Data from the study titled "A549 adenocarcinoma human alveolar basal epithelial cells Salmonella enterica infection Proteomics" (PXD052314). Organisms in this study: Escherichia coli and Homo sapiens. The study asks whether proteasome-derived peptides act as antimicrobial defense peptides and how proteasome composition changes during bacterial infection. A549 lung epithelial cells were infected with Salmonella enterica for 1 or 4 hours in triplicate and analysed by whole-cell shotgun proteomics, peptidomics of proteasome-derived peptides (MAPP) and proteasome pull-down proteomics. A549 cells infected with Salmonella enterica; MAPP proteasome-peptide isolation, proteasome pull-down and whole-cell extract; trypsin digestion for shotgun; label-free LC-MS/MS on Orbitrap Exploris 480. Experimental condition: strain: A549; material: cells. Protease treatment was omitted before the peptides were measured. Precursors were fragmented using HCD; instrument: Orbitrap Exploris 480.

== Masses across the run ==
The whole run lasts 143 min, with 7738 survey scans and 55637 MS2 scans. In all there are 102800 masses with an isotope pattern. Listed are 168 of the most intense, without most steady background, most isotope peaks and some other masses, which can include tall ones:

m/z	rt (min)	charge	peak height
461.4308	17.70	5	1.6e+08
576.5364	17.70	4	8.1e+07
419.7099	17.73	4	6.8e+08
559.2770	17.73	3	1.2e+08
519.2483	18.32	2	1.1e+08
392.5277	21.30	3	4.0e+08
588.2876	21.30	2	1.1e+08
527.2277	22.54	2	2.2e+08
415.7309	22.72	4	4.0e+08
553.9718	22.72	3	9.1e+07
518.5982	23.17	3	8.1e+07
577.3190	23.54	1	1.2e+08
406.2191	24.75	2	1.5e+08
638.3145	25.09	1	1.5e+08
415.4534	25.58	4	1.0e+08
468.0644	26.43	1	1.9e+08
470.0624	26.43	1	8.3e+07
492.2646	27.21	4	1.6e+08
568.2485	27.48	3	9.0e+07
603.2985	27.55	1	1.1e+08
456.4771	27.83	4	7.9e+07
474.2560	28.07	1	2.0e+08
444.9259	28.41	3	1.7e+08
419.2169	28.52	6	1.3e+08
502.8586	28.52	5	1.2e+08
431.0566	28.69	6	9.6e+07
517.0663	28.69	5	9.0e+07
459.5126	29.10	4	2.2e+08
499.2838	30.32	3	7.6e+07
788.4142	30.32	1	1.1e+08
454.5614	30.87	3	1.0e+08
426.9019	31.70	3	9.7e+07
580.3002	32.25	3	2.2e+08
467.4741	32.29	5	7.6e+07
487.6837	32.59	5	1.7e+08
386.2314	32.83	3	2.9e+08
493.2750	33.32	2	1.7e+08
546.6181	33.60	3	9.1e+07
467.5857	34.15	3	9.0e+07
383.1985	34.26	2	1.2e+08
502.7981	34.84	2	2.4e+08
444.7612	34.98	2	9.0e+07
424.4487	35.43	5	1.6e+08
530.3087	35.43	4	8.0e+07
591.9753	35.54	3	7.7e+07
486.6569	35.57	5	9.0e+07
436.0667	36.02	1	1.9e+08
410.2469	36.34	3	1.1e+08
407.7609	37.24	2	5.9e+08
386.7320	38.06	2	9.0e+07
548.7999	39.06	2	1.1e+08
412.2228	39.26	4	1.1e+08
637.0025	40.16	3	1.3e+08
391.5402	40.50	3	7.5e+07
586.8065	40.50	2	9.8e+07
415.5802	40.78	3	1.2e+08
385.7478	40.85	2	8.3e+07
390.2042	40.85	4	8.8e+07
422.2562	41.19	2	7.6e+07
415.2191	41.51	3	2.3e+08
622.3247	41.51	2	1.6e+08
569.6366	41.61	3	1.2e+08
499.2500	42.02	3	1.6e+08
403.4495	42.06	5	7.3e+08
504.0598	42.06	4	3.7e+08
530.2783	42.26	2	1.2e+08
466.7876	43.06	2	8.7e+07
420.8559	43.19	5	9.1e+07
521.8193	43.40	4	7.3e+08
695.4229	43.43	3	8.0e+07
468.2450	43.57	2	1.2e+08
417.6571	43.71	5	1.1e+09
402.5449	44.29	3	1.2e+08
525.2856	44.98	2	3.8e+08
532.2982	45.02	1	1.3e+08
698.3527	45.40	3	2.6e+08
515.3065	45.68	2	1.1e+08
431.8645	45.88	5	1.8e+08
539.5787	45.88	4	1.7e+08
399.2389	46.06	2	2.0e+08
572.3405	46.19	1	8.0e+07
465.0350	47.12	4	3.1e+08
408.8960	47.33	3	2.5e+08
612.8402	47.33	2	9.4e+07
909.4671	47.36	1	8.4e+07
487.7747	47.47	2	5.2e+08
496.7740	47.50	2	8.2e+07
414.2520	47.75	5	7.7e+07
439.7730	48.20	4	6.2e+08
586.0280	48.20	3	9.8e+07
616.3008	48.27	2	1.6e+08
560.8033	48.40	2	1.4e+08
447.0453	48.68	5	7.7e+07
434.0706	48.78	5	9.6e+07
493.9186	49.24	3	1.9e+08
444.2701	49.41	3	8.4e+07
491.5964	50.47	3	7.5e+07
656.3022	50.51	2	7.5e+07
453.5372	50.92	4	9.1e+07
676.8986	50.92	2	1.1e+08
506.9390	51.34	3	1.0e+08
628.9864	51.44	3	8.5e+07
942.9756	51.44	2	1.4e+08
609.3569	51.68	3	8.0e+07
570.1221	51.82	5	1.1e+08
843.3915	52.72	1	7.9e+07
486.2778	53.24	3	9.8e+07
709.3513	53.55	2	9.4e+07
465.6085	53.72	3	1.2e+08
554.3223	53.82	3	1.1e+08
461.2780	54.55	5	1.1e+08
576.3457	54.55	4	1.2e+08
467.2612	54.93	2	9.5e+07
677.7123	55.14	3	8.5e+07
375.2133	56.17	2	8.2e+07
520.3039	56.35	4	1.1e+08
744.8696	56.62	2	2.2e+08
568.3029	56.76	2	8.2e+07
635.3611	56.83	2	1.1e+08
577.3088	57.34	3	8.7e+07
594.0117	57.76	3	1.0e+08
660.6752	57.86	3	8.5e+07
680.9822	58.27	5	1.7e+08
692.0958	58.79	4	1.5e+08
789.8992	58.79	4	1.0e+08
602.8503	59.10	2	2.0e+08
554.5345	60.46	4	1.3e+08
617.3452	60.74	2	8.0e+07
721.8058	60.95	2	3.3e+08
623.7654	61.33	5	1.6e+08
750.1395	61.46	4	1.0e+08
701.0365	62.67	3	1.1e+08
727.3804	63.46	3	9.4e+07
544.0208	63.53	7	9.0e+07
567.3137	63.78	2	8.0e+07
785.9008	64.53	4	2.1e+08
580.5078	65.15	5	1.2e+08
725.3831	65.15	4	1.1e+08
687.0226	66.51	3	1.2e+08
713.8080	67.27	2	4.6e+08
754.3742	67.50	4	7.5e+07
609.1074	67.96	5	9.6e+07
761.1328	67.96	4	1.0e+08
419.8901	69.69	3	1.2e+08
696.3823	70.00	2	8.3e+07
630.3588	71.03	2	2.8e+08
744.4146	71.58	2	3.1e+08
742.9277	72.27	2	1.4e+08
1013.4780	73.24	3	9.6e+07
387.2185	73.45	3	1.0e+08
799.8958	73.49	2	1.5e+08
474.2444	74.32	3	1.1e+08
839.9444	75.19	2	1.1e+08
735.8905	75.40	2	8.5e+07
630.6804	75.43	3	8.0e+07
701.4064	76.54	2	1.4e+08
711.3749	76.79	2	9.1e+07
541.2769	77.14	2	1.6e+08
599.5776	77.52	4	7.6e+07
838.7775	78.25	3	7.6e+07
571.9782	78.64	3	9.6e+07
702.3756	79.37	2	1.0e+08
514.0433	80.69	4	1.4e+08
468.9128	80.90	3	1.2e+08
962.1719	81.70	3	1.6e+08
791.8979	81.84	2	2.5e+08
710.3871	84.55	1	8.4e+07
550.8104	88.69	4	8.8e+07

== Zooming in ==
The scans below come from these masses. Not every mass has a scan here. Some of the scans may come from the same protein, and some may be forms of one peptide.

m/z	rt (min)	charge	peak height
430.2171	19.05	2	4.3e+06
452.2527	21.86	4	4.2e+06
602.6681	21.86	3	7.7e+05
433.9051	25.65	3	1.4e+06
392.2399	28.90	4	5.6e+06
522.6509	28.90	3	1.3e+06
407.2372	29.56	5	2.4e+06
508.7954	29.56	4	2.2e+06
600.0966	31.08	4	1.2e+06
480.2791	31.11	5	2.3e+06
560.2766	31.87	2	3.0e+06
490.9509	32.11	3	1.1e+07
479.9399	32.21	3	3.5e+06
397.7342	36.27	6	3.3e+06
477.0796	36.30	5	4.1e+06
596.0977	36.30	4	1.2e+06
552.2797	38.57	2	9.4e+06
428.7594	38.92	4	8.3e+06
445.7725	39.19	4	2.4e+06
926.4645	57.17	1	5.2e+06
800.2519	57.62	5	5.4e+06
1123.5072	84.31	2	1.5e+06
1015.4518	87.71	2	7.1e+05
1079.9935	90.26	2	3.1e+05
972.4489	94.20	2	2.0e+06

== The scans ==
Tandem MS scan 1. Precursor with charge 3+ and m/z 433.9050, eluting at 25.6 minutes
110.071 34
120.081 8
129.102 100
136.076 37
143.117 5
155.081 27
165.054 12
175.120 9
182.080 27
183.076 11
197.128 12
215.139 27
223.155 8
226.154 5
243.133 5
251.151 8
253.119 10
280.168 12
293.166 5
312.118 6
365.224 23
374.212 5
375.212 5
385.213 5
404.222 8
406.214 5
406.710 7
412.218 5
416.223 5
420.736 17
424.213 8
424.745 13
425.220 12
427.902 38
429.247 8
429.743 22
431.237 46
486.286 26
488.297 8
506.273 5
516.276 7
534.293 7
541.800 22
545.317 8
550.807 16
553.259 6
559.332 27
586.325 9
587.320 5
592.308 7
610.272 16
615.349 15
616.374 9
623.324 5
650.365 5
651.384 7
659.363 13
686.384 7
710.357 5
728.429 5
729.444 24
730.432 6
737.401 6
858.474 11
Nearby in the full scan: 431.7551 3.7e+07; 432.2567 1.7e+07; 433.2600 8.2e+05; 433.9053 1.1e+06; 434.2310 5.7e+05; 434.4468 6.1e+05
What it could be:
1. QAEIEGLKGQRA | high, 99%
From: Keratin, type II cytoskeletal 8 (KRT8, P05787) (or a close relative)
Interpreted peaks:
183.076,b2-NH3
280.168,y5++
312.118,b3-NH3
365.224,y7++
374.212,y3
420.736,y8-H2O++
424.213,b4-H2O
427.902,prec-H2O+++
429.743,y8++
431.237,y4
486.286,y9++
541.800,y10-H2O++
550.807,y10++
553.259,b5-H2O
559.332,y5
586.325,y11++
610.272,b6-H2O
729.444,y7
858.474,y8

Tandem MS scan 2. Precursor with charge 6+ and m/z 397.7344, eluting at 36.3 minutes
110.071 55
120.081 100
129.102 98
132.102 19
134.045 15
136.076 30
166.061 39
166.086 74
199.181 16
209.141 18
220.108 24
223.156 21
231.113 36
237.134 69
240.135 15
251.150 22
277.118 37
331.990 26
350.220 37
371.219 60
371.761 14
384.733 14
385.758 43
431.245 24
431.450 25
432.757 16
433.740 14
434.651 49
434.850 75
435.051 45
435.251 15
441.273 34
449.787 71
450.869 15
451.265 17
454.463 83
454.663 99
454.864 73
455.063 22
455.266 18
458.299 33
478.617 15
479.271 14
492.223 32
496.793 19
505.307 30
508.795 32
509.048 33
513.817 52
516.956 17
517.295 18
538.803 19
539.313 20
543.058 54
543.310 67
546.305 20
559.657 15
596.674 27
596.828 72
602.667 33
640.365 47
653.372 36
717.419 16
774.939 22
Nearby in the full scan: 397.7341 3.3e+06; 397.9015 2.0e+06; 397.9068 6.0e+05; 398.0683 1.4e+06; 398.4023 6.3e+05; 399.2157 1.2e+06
What it could be:
1. IVHIIEKDKITTRTLKARMD | high, 99%
From: Proteasome subunit beta type-3 (PSMB3, P49720)
Interpreted peaks:
110.071,H immonium
134.045,y1
350.220,b3
478.617,y12+++
492.223,y4
516.956,y13+++
517.295,y13+++ 13C
546.305,y9++
559.657,y14+++
596.828,y10++
602.667,y15+++
640.365,y16+++
653.372,y11++
717.419,y12++
774.939,y13++

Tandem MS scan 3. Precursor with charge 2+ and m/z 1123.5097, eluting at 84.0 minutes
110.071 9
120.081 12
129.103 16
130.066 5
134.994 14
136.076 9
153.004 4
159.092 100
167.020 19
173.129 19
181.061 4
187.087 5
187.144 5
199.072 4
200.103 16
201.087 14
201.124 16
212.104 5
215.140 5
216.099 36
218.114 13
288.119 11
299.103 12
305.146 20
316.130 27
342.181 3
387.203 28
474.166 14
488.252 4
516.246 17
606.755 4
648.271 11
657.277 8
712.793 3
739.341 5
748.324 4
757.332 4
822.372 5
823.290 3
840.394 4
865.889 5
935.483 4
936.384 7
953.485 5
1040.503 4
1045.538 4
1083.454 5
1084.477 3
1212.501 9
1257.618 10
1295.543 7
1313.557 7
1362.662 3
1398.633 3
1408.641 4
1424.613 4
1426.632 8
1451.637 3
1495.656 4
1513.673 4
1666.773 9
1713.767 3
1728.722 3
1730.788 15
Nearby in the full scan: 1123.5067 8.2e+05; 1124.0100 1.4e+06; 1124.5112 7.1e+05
What it could be:
1. SLWEPNM(+15.99)DPDHLFETISQA | fairly high, 90%
From: Proteasome subunit beta type-3 (PSMB3, P49720)
Interpreted peaks:
110.071,H immonium
120.081,F immonium
159.092,W immonium
173.129,a2
187.144,TI-CO internal
200.103,y2-H2O
201.087,y2-NH3
201.124,b2
212.104,PN internal
215.140,TI internal
216.099,SQ internal
218.114,y2
288.119,y3-NH3
305.146,y3
316.130,WE internal
387.203,b3
474.166,PNM(+15.99)D internal
488.252,a4
516.246,b4
739.341,PDHLFE internal
865.889,y15++
1045.538,y9
1257.618,y11
1451.637,b12
1666.773,y15-CH4SO
1730.788,y15

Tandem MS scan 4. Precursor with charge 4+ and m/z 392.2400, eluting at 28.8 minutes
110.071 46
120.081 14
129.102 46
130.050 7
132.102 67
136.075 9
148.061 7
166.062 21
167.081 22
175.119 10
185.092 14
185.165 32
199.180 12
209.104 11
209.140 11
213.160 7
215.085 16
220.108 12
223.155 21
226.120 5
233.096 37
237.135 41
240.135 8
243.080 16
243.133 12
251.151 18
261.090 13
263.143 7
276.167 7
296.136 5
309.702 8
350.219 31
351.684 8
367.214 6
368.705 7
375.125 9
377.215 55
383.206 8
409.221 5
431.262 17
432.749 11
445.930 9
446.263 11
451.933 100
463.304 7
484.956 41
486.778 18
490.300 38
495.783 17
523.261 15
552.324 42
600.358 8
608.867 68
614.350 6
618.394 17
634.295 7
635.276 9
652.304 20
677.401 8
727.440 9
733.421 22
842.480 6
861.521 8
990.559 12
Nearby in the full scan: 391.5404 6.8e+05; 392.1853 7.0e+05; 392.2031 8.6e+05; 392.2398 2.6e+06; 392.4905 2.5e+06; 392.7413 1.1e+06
Relative to scan 2, the neutral mass is about 815.43 Da lighter. Shared peaks include that scan's b3. Moved by the same mass, divided by the ion's charge: scan 2's y12++ to 309.702 (y5++ here), y13++ to 367.214 (y6++ here).
What it could be:
1. IVHIIEKDKITTR | high, 99%
From: Proteasome subunit beta type-3 (PSMB3, P49720)
Interpreted peaks:
110.071,H immonium
175.119,y1
185.165,a2
209.140,VH-CO internal
213.160,b2
223.155,HI-CO internal
237.135,VH internal
243.133,IE internal
251.151,HI internal
276.167,y2
309.702,y5++
350.219,b3
367.214,y6++
377.215,y3
431.262,y7++
451.933,y11+++
463.304,b4
484.956,y12+++
486.778,y8-H2O++
490.300,y4
495.783,y8++
552.324,y9++
600.358,y10-NH3++
608.867,y10++
618.394,y5
677.401,y11++
733.421,y6
861.521,y7
990.559,y8

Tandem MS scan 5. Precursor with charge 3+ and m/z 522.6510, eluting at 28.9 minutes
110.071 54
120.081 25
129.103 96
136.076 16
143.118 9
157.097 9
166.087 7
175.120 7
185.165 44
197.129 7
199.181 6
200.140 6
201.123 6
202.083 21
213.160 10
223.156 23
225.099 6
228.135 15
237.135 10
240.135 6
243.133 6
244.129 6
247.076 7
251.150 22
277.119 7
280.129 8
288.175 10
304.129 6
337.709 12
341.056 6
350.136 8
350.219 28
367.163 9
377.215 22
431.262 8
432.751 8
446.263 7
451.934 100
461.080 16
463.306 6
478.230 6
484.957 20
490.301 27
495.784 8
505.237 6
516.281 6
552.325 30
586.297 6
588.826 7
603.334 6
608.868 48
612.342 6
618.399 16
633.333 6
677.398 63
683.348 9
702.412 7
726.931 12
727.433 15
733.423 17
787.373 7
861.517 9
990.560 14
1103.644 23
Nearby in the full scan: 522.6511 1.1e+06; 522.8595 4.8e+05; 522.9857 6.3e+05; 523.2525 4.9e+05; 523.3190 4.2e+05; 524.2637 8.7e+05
Same neutral mass as scan 4, at another charge and at about the same time. The peaks in common include that scan's y7++, y8, y8++, y9++, y10++, y11++, y11+++ and y12+++.
What it could be:
1. IVHIIEKDKITTR | high, 99%
From: Proteasome subunit beta type-3 (PSMB3, P49720)
Interpreted peaks:
110.071,H immonium
175.120,y1
185.165,a2
213.160,b2
223.156,HI-CO internal
237.135,VH internal
243.133,IE internal
244.129,KD internal
251.150,HI internal
350.219,b3
377.215,y3
431.262,y7++
451.934,y11+++
463.306,b4
484.957,y12+++
490.301,y4
495.784,y8++
552.325,y9++
608.868,y10++
618.399,y5
677.398,y11++
726.931,y12++
727.433,y12++ 13C
733.423,y6
861.517,y7
990.560,y8
1103.644,y9

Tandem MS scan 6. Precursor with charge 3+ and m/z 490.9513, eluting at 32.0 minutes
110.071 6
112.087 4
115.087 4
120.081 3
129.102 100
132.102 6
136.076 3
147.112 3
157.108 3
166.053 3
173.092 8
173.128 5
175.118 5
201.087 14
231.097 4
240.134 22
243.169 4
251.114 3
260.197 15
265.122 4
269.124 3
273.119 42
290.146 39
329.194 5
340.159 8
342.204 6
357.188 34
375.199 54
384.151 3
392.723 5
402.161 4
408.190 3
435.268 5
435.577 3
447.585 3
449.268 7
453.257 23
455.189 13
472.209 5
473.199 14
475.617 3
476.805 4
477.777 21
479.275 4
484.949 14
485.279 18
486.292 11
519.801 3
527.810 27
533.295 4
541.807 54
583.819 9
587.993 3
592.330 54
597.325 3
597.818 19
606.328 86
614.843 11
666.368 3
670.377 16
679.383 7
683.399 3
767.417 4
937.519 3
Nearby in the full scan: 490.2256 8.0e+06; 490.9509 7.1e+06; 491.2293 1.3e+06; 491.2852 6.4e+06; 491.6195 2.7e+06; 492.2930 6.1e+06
What it could be:
1. RRQLETLGQEKL | high, 99%
From: Keratin, type II cytoskeletal 8 (KRT8, P05787) (or a close relative)
Interpreted peaks:
112.087,R-NH3 immonium
132.102,y1
157.108,b2++
243.169,y2-NH3
260.197,y2
342.204,b5++
392.723,b6++
449.268,b7++
477.777,b8++
484.949,prec-H2O+++
485.279,prec-NH3+++
533.295,b9-NH3++
541.807,b9++
597.325,b10-H2O++
597.818,b10-NH3++
606.328,b10++
666.368,b5-NH3
670.377,b11++
683.399,b5
767.417,b6-NH3
937.519,b8-NH3

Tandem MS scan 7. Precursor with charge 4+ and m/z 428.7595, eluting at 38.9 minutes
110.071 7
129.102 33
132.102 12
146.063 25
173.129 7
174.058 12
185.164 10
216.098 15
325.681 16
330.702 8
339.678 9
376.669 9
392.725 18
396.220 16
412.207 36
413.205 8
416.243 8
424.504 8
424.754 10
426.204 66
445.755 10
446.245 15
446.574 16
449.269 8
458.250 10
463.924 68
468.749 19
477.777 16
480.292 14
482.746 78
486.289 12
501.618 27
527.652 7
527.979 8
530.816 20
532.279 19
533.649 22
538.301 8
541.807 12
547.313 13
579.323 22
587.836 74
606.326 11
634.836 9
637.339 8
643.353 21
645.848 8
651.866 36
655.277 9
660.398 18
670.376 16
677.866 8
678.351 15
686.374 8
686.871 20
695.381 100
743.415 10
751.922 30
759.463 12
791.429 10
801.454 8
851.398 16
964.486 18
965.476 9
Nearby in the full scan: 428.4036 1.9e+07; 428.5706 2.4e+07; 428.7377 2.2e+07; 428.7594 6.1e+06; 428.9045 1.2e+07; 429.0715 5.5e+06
Against scan 6, this peptide measures about 241.18 Da heavier. The peaks in common include that scan's b6++, b7++, b8++, b9++, b10++, b11++ and y1.
What it could be:
1. RRQLETLGQEKLKL | fairly high, 90%
From: Keratin, type II cytoskeletal 8 (KRT8, P05787) (or a close relative)
Interpreted peaks:
132.102,y1
392.725,b6++
424.504,prec-NH3++++
424.754,prec-NH3++++ 13C
449.269,b7++
477.777,b8++
541.807,b9++
606.326,b10++
670.376,b11++

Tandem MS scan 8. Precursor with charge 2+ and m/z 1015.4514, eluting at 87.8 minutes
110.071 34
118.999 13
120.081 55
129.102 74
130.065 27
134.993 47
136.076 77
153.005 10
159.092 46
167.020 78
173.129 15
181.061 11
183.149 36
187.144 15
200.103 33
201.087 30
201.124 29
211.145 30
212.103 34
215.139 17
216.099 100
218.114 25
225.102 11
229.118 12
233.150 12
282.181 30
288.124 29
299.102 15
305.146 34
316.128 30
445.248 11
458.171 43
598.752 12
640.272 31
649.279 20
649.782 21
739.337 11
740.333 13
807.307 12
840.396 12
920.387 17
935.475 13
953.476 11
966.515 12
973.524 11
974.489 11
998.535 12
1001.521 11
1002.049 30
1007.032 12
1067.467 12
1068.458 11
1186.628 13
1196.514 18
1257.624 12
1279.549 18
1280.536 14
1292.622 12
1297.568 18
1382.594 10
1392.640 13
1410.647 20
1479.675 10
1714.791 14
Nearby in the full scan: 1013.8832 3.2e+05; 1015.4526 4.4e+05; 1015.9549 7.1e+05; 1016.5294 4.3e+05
Relative to scan 3, the neutral mass is about 216.12 Da lighter. Shared peaks include scan 3's y2, y3 and y11.
What it could be:
1. WEPNMDPDHLFETISQA | fairly high, 90%
From: Proteasome subunit beta type-3 (PSMB3, P49720)
Interpreted peaks:
110.071,H immonium
120.081,F immonium
159.092,W immonium
200.103,y2-H2O
201.087,y2-NH3
218.114,y2
288.124,y3-NH3
305.146,y3
316.128,b2
458.171,PNMD internal
1257.624,y11
1382.594,b11
1714.791,y15

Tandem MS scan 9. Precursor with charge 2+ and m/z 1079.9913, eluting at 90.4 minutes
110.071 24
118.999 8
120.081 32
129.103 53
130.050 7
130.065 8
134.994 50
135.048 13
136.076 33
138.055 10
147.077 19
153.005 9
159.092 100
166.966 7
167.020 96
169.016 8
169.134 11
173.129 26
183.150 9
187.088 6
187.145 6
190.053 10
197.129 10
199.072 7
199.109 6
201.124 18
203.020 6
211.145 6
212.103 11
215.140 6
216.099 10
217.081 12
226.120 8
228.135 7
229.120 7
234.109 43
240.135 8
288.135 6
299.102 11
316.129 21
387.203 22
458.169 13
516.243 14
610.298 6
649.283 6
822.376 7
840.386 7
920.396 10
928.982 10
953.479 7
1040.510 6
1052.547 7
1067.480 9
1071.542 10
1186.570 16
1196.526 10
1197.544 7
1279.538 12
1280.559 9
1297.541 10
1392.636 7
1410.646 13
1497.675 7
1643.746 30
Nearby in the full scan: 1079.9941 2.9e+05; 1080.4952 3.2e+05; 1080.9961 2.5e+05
Relative to scan 3, the neutral mass is about 87.04 Da lighter. Shared peaks include scan 3's b2, b3 and b4. Moved by the same mass, divided by the ion's charge: scan 3's y15 to 1643.746 (y14 here), y15++ to 822.376 (y14++ here).
What it could be:
1. SLWEPNMDPDHLFETISQ | fairly high, 90%
From: Proteasome subunit beta type-3 (PSMB3, P49720)
Interpreted peaks:
110.071,H immonium
120.081,F immonium
130.050,y1-NH3
147.077,y1
159.092,W immonium
173.129,a2
201.124,b2
216.099,y2-H2O
217.081,y2-NH3
234.109,y2
387.203,b3
458.169,PNMD internal
516.243,b4
610.298,PDHLF internal
822.376,y14++
840.386,b7-H2O
1186.570,y10
1643.746,y14

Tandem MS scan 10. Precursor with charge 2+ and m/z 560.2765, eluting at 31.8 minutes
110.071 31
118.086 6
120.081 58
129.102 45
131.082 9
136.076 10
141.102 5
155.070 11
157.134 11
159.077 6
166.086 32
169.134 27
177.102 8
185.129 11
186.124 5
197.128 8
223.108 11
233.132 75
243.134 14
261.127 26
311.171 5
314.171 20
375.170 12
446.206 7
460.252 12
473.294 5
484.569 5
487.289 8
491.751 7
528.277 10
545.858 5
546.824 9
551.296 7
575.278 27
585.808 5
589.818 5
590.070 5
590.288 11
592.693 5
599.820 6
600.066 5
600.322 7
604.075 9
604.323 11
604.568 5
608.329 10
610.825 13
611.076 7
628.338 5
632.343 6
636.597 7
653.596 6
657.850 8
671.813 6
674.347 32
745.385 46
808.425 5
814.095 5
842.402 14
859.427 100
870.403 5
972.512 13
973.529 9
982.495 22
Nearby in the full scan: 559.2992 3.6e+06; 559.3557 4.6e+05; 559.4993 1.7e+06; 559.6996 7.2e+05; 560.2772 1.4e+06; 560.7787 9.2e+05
What it could be:
1. M(+15.99)LNAVDRDAV | high, 99%
From: Proteasome subunit beta type-3 (PSMB3, P49720)
Interpreted peaks:
118.086,y1
197.128,b2-CH4SO
233.132,a2
261.127,b2
311.171,b3-CH4SO
375.170,b3
446.206,b4
460.252,y4
528.277,prec-CH4SO++
575.278,y5
674.347,y6
745.385,y7
842.402,y8-NH3
859.427,y8
972.512,y9

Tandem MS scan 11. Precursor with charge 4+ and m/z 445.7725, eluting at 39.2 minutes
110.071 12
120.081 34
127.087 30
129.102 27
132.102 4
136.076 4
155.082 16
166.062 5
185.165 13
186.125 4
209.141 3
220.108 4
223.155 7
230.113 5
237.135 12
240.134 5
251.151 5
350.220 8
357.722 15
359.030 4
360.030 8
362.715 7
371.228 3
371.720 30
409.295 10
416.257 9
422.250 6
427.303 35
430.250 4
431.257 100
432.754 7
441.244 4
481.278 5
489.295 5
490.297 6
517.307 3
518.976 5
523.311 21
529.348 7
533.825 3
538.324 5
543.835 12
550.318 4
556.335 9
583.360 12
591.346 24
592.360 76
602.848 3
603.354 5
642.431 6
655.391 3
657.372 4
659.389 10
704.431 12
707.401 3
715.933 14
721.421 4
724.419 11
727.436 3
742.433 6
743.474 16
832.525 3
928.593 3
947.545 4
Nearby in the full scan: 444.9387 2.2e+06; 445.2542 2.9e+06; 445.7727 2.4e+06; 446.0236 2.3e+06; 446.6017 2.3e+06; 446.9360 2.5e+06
Compared with scan 5, the neutral mass is about 214.13 Da heavier. Recurring here: scan 5's b3. Moved by the same mass, divided by the ion's charge: scan 5's y3 to 591.346 (y5 here), y4 to 704.431 (y6 here), y5 to 832.525 (y7 here), y6 to 947.545 (y8 here), y7++ to 538.324 (y9++ here).
What it could be:
1. IVHIIEKDKITTRTL | high, 99%
From: Proteasome subunit beta type-3 (PSMB3, P49720)
Interpreted peaks:
110.071,H immonium
132.102,y1
185.165,a2
186.125,y3-H2O++
350.220,b3
371.228,IEK internal
490.297,y4
523.311,y13+++
538.324,y9++
556.335,y14+++
591.346,y5
602.848,y10++
603.354,y10++ 13C
659.389,y11++
704.431,y6
715.933,y12++
832.525,y7
947.545,y8

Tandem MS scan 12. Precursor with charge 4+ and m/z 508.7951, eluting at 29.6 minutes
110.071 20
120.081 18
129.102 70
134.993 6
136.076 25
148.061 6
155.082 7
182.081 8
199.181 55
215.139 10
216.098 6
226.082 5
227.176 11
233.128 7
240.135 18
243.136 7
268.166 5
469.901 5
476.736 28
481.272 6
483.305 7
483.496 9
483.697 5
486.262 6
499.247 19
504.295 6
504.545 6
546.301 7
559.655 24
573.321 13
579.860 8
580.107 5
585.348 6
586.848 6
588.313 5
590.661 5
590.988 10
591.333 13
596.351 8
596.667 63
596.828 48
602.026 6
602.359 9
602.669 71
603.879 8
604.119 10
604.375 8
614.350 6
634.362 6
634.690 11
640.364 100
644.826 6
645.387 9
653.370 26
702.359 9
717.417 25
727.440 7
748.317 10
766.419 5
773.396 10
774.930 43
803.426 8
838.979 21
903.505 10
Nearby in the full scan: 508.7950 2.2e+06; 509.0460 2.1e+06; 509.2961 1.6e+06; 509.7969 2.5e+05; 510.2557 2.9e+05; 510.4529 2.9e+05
Compared with scan 2, this peptide measures about 349.21 Da lighter. Shared peaks include scan 2's y9++, y10++, y11++, y12++, y13++, y14+++, y15+++ and y16+++.
What it could be:
1. IIEKDKITTRTLKARMD | high, 99%
From: Proteasome subunit beta type-3 (PSMB3, P49720)
Interpreted peaks:
199.181,a2
215.139,IT internal
227.176,b2
243.136,IE internal
504.295,prec-H2O++++
504.545,prec-H2O++++ 13C
546.301,y9++
559.655,y14+++
588.313,y10-NH3++
596.828,y10++
602.669,y15+++
640.364,y16+++
653.370,y11++
717.417,y12++
727.440,b6
766.419,y13-NH3++
774.930,y13++
838.979,y14++
903.505,y15++

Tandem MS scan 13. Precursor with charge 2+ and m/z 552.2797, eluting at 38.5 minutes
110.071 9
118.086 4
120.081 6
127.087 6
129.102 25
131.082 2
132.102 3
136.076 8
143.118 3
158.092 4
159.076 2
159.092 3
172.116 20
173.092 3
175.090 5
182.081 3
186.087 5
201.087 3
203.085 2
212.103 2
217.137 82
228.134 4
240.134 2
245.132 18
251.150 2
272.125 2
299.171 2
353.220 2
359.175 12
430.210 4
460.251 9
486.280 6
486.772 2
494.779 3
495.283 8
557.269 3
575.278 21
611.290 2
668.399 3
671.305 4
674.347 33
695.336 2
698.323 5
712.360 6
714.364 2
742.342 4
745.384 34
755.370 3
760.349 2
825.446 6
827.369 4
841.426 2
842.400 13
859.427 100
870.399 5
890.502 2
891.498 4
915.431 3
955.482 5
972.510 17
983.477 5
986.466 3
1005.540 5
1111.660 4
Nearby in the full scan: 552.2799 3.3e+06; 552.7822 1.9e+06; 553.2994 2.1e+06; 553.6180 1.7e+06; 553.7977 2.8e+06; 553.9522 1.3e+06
Against scan 10, this peptide measures about 15.99 Da lighter. Shared peaks include that scan's y1, y4, y5, y6, y7, y8 and y9. Moved by the same mass: scan 10's b2 to 245.132, b3 to 359.175, b4 to 430.210.
What it could be:
1. MLNAVDRDAV | high, 99%
From: Proteasome subunit beta type-3 (PSMB3, P49720)
Interpreted peaks:
118.086,y1
158.092,NA-CO internal
186.087,NA internal
217.137,a2
228.134,LN internal
245.132,b2
299.171,LNA internal
359.175,b3
430.210,b4
460.251,y4
557.269,y5-H2O
575.278,y5
674.347,y6
745.384,y7
842.400,y8-NH3
859.427,y8
915.431,b8
955.482,y9-NH3
972.510,y9
986.466,b9

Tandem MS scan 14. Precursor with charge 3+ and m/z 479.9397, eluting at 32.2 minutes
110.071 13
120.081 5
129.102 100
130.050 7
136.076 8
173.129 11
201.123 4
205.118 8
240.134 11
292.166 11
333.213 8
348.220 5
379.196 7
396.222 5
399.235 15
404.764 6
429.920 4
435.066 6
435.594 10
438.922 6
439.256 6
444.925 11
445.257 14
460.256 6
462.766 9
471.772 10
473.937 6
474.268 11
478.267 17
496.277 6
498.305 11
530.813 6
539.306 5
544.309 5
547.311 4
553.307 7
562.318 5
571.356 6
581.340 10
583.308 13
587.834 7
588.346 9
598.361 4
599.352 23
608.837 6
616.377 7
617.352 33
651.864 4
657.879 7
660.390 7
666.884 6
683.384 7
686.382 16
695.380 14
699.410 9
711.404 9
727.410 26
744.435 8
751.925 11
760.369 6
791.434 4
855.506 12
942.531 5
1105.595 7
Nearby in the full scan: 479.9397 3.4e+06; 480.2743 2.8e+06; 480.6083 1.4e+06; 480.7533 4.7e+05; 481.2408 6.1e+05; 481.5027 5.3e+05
What it could be:
1. (+42.01)-SIRVTQKSYKVS | high, 99%
From: Keratin, type II cytoskeletal 8 (KRT8, P05787) (or a close relative)
Interpreted peaks:
130.050,b1
136.076,Y immonium
173.129,VT-CO internal
201.123,VT internal
205.118,y2
292.166,YK internal
333.213,y3
379.196,KSY internal
399.235,b3
462.766,b8-H2O++
471.772,b8++
473.937,prec-H2O+++
474.268,prec-NH3+++
478.267,y4-H2O
496.277,y4
498.305,b4
553.307,b9++
571.356,a5
581.340,b5-H2O
583.308,y5
599.352,b5
608.837,b10-NH3++
617.352,b10++
657.879,b11-H2O++
666.884,b11++
699.410,a6
711.404,y6
727.410,b6
855.506,b7
942.531,b8
1105.595,b9

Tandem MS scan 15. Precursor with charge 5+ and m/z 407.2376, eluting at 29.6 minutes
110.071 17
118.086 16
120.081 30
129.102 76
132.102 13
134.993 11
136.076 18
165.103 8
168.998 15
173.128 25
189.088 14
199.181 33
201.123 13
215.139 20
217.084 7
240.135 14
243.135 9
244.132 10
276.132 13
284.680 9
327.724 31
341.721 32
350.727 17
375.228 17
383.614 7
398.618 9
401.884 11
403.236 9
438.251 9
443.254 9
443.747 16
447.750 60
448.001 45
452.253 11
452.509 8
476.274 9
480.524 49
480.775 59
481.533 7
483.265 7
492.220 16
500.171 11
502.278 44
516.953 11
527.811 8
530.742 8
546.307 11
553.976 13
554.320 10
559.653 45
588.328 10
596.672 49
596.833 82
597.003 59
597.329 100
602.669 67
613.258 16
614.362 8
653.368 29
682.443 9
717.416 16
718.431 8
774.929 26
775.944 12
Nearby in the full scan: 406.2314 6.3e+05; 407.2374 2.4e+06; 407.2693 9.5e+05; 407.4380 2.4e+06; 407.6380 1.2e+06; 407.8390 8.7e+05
Same neutral mass as scan 12, in a different charge state and at about the same time. The peaks in common include that scan's y9++, y10++, y11++, y12++, y13++, y14+++ and y15+++.
What it could be:
1. IIEKDKITTRTLKARMD | high, 99%
From: Proteasome subunit beta type-3 (PSMB3, P49720)
Interpreted peaks:
199.181,a2
492.220,y4
516.953,y13+++
546.307,y9++
559.653,y14+++
596.833,y10++
597.329,y10++ 13C
602.669,y15+++
653.368,y11++
717.416,y12++
774.929,y13++

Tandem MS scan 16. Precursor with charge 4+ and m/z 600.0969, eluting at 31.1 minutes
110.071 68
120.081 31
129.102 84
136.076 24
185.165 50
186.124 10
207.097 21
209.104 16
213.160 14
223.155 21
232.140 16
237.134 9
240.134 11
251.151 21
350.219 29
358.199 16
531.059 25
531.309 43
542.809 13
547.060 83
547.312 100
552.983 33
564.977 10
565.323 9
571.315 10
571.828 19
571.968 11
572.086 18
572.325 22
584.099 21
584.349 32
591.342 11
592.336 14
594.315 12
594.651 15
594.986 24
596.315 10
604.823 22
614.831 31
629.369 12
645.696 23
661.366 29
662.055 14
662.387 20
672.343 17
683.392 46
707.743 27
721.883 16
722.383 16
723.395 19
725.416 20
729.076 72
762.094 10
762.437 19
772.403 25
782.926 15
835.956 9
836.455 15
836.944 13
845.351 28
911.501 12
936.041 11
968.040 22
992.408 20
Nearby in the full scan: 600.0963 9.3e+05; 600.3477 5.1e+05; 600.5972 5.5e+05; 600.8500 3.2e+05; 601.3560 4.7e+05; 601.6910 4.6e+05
Against scan 2, this peptide measures about 16.00 Da heavier. The peaks in common include that scan's b3. Shifted by that mass, divided by the ion's charge: that scan's y10++ to 604.823, y11++ to 661.366, y12++ to 725.416, y13++ to 782.926, y16+++ to 645.696.
What it could be:
1. IVHIIEKDKITTRTLKARM(+15.99)D | high, 99%
From: Proteasome subunit beta type-3 (PSMB3, P49720)
Interpreted peaks:
110.071,H immonium
185.165,a2
213.160,b2
350.219,b3
547.060,y18++++
547.312,y18++++ 13C
571.828,y19++++
584.099,prec-CH4SO++++
584.349,prec-CH4SO++++ 13C
596.315,y10-NH3++
604.823,y10++
629.369,y11-CH4SO++
645.696,y16+++
661.366,y11++
683.392,y17+++
725.416,y12++
729.076,y18+++
762.094,y19+++
782.926,y13++
911.501,y15++
936.041,y16-CH4SO++
968.040,y16++

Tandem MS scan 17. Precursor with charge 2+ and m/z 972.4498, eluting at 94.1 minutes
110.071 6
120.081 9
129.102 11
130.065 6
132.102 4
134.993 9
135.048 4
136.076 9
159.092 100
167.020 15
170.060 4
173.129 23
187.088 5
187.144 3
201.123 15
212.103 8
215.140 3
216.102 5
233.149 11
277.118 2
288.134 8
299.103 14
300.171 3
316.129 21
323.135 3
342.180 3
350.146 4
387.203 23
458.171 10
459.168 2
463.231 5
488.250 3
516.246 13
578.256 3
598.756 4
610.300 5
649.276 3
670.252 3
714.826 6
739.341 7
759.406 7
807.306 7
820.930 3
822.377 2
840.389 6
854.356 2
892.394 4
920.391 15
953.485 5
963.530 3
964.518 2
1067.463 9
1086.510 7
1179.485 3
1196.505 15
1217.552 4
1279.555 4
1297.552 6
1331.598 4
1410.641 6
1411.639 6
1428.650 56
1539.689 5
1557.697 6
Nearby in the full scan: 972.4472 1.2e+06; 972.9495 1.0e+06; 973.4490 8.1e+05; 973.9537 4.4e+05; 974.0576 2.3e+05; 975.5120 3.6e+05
Relative to scan 9, this peptide measures about 215.08 Da lighter. The peaks in common include that scan's b2, b3 and b4. Moved by the same mass, divided by the ion's charge: scan 9's y14 to 1428.650 (y12 here), y14++ to 714.826 (y12++ here).
What it could be:
1. SLWEPNMDPDHLFETI | high, 99%
From: Proteasome subunit beta type-3 (PSMB3, P49720)
Interpreted peaks:
110.071,H immonium
120.081,F immonium
132.102,y1
159.092,W immonium
173.129,a2
201.123,b2
212.103,PN internal
215.140,y2-H2O
233.149,y2
277.118,FE internal
288.134,WE-CO internal
300.171,LW internal
316.129,WE internal
350.146,PDH internal
387.203,b3
458.171,PNMD internal
463.231,PDHL internal
488.250,a4
516.246,b4
610.300,PDHLF internal
670.252,PNMDPD internal
714.826,y12++
739.341,PDHLFE internal
759.406,y6
1086.510,y9
1217.552,y10
1331.598,y11
1410.641,y12-H2O
1411.639,y12-H2O 13C
1428.650,y12
1539.689,y13-H2O
1557.697,y13

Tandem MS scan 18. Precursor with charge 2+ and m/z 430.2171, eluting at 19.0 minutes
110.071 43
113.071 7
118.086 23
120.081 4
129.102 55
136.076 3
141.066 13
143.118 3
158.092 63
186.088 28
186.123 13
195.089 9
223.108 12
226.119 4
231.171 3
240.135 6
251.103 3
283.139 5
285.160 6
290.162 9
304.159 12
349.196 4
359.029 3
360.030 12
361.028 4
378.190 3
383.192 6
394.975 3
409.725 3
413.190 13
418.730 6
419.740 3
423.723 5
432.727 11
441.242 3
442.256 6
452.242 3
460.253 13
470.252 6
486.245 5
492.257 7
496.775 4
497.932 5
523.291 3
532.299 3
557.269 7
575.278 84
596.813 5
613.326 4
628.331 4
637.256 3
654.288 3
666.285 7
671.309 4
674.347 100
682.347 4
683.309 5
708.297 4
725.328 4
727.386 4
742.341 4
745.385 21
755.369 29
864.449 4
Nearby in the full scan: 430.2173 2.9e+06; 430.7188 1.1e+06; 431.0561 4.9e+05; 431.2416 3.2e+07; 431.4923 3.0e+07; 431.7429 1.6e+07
Relative to scan 13, this peptide measures about 244.13 Da lighter. The peaks in common include scan 13's y1, y4, y5, y6 and y7. Moved by the same mass: scan 13's b4 to 186.088 (b2 here), b8 to 671.309 (b6 here), b9 to 742.341 (b7 here).
What it could be:
1. NAVDRDAV | high, 99%
From: Proteasome subunit beta type-3 (PSMB3, P49720)
Interpreted peaks:
118.086,y1
158.092,a2
186.088,b2
460.253,y4
557.269,y5-H2O
575.278,y5
654.288,b6-NH3
671.309,b6
674.347,y6
725.328,b7-NH3
742.341,b7
745.385,y7

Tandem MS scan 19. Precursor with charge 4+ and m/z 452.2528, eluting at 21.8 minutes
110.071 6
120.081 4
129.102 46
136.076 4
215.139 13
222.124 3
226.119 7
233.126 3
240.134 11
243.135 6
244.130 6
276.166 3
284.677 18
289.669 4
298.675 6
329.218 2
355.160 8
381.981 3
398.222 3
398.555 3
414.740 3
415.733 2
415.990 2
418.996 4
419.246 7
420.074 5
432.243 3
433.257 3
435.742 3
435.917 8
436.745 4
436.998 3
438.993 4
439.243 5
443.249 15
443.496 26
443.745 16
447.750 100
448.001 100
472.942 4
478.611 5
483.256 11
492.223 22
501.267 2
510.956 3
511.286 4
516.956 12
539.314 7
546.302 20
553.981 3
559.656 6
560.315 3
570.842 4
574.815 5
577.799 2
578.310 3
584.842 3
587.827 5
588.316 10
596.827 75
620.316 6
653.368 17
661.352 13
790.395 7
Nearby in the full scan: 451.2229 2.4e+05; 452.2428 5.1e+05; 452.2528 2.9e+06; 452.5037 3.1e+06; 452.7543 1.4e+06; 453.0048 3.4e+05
Compared with scan 12, the neutral mass is about 226.17 Da lighter. Shared peaks include that scan's y9++, y10++, y11++ and y14+++. Shifted by that mass: that scan's b6 to 501.267 (b4 here).
What it could be:
1. EKDKITTRTLKARMD | high, 99%
From: Proteasome subunit beta type-3 (PSMB3, P49720)
Interpreted peaks:
215.139,IT internal
240.134,b2-H2O
244.130,KD internal
298.675,b5-H2O++
355.160,b3-H2O
398.222,y10+++
398.555,y10+++ 13C
435.917,y11+++
447.750,prec-H2O++++
448.001,prec-NH3++++
478.611,y12+++
483.256,b4-H2O
492.223,y4
501.267,b4
516.956,y13+++
546.302,y9++
559.656,y14+++
584.842,b10-H2O++
587.827,y10-H2O++
588.316,y10-NH3++
596.827,y10++
620.316,y5
653.368,y11++

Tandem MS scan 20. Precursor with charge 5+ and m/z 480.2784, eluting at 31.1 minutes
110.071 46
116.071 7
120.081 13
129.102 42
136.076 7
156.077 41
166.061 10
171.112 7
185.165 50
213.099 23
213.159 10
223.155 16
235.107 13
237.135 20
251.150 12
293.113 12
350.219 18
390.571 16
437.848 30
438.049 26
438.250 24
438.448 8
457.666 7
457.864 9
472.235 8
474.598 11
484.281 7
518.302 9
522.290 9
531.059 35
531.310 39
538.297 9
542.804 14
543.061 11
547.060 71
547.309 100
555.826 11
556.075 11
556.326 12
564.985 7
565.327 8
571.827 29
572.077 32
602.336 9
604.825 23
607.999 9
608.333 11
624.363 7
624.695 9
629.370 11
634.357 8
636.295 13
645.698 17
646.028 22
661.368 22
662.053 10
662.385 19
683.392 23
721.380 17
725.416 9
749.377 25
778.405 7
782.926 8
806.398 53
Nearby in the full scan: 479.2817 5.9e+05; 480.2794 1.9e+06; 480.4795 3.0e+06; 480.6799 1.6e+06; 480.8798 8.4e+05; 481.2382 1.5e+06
Same neutral mass as scan 16, in a different charge state and at about the same time. Recurring here: scan 16's b2, b3, y10++, y11++, y12++, y13++, y16+++ and y17+++.
What it could be:
1. IVHIIEKDKITTRTLKARM(+15.99)D | fairly high, 90%
From: Proteasome subunit beta type-3 (PSMB3, P49720)
Interpreted peaks:
110.071,H immonium
185.165,a2
213.159,b2
350.219,b3
437.848,y18^5
438.049,y18^5 13C
438.250,y18^5 13C2
438.448,y18^5 13C3
522.290,y13+++
564.985,y14+++
604.825,y10++
607.999,y15+++
608.333,y15+++ 13C
629.370,y11-CH4SO++
645.698,y16+++
646.028,y16+++ 13C
661.368,y11++
683.392,y17+++
725.416,y12++
782.926,y13++

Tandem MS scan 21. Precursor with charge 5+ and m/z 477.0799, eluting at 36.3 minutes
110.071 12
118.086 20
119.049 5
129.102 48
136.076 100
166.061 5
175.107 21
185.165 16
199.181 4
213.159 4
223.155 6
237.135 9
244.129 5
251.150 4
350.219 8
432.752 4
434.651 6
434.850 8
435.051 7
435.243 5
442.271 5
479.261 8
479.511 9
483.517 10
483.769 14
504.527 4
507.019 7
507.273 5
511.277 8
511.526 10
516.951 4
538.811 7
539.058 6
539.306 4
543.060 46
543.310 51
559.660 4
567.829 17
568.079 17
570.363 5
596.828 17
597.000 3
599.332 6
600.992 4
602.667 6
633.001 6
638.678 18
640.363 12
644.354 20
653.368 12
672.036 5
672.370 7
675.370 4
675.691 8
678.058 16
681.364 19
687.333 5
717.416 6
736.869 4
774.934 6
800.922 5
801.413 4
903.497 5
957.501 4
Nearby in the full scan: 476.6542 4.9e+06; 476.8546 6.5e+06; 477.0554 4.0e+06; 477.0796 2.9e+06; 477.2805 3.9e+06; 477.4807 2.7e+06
The same neutral mass as scan 2, in a different charge state and at about the same time. The peaks in common include scan 2's y10++, y11++, y12++, y13++, y13+++, y14+++, y15+++ and y16+++.
What it could be:
1. IVHIIEKDKITTRTLKARMD | fairly high, 90%
From: Proteasome subunit beta type-3 (PSMB3, P49720)
Interpreted peaks:
110.071,H immonium
185.165,a2
213.159,b2
350.219,b3
434.651,y18^5
434.850,y18^5 13C
435.051,y18^5 13C2
516.951,y13+++
559.660,y14+++
596.828,y10++
602.667,y15+++
640.363,y16+++
653.368,y11++
678.058,y17+++
717.416,y12++
774.934,y13++
903.497,y15++

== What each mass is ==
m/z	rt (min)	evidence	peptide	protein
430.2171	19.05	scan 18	NAVDRDAV	PSMB3
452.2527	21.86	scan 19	EKDKITTRTLKARMD	PSMB3
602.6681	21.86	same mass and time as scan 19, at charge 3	EKDKITTRTLKARMD	PSMB3
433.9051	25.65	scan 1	QAEIEGLKGQRA	KRT8 (or a close relative)
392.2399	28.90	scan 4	IVHIIEKDKITTR	PSMB3
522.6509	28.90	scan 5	IVHIIEKDKITTR	PSMB3
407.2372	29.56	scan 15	IIEKDKITTRTLKARMD	PSMB3
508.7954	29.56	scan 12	IIEKDKITTRTLKARMD	PSMB3
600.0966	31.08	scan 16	IVHIIEKDKITTRTLKARM(+15.99)D	PSMB3
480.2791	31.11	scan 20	IVHIIEKDKITTRTLKARM(+15.99)D	PSMB3
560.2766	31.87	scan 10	M(+15.99)LNAVDRDAV	PSMB3
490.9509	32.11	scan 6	RRQLETLGQEKL	KRT8 (or a close relative)
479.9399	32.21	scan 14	(+42.01)-SIRVTQKSYKVS	KRT8 (or a close relative)
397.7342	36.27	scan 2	IVHIIEKDKITTRTLKARMD	PSMB3
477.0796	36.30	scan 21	IVHIIEKDKITTRTLKARMD	PSMB3
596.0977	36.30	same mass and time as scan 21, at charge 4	IVHIIEKDKITTRTLKARMD	PSMB3
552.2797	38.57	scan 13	MLNAVDRDAV	PSMB3
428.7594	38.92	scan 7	RRQLETLGQEKLKL	KRT8 (or a close relative)
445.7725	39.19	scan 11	IVHIIEKDKITTRTL	PSMB3
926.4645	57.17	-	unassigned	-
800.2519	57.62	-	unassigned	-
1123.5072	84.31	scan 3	SLWEPNM(+15.99)DPDHLFETISQA	PSMB3
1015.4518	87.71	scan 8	WEPNMDPDHLFETISQA	PSMB3
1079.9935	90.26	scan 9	SLWEPNMDPDHLFETISQ	PSMB3
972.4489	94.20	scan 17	SLWEPNMDPDHLFETI	PSMB3

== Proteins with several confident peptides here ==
- Scans 1, 6, 7 and 14: 4 peptides of Keratin, type II cytoskeletal 8 (KRT8, P05787). These scans cover residues 2-13, 148-161 and 318-329 of its 483 residues.
- Scans 2, 3, 4, 5, 8, 9, 10, 11, 12, 13, 15, 16, 17, 18, 19, 20 and 21: 11 peptides of Proteasome subunit beta type-3 (PSMB3, P49720). These scans cover residues 152-180 and 186-205 of its 205 residues.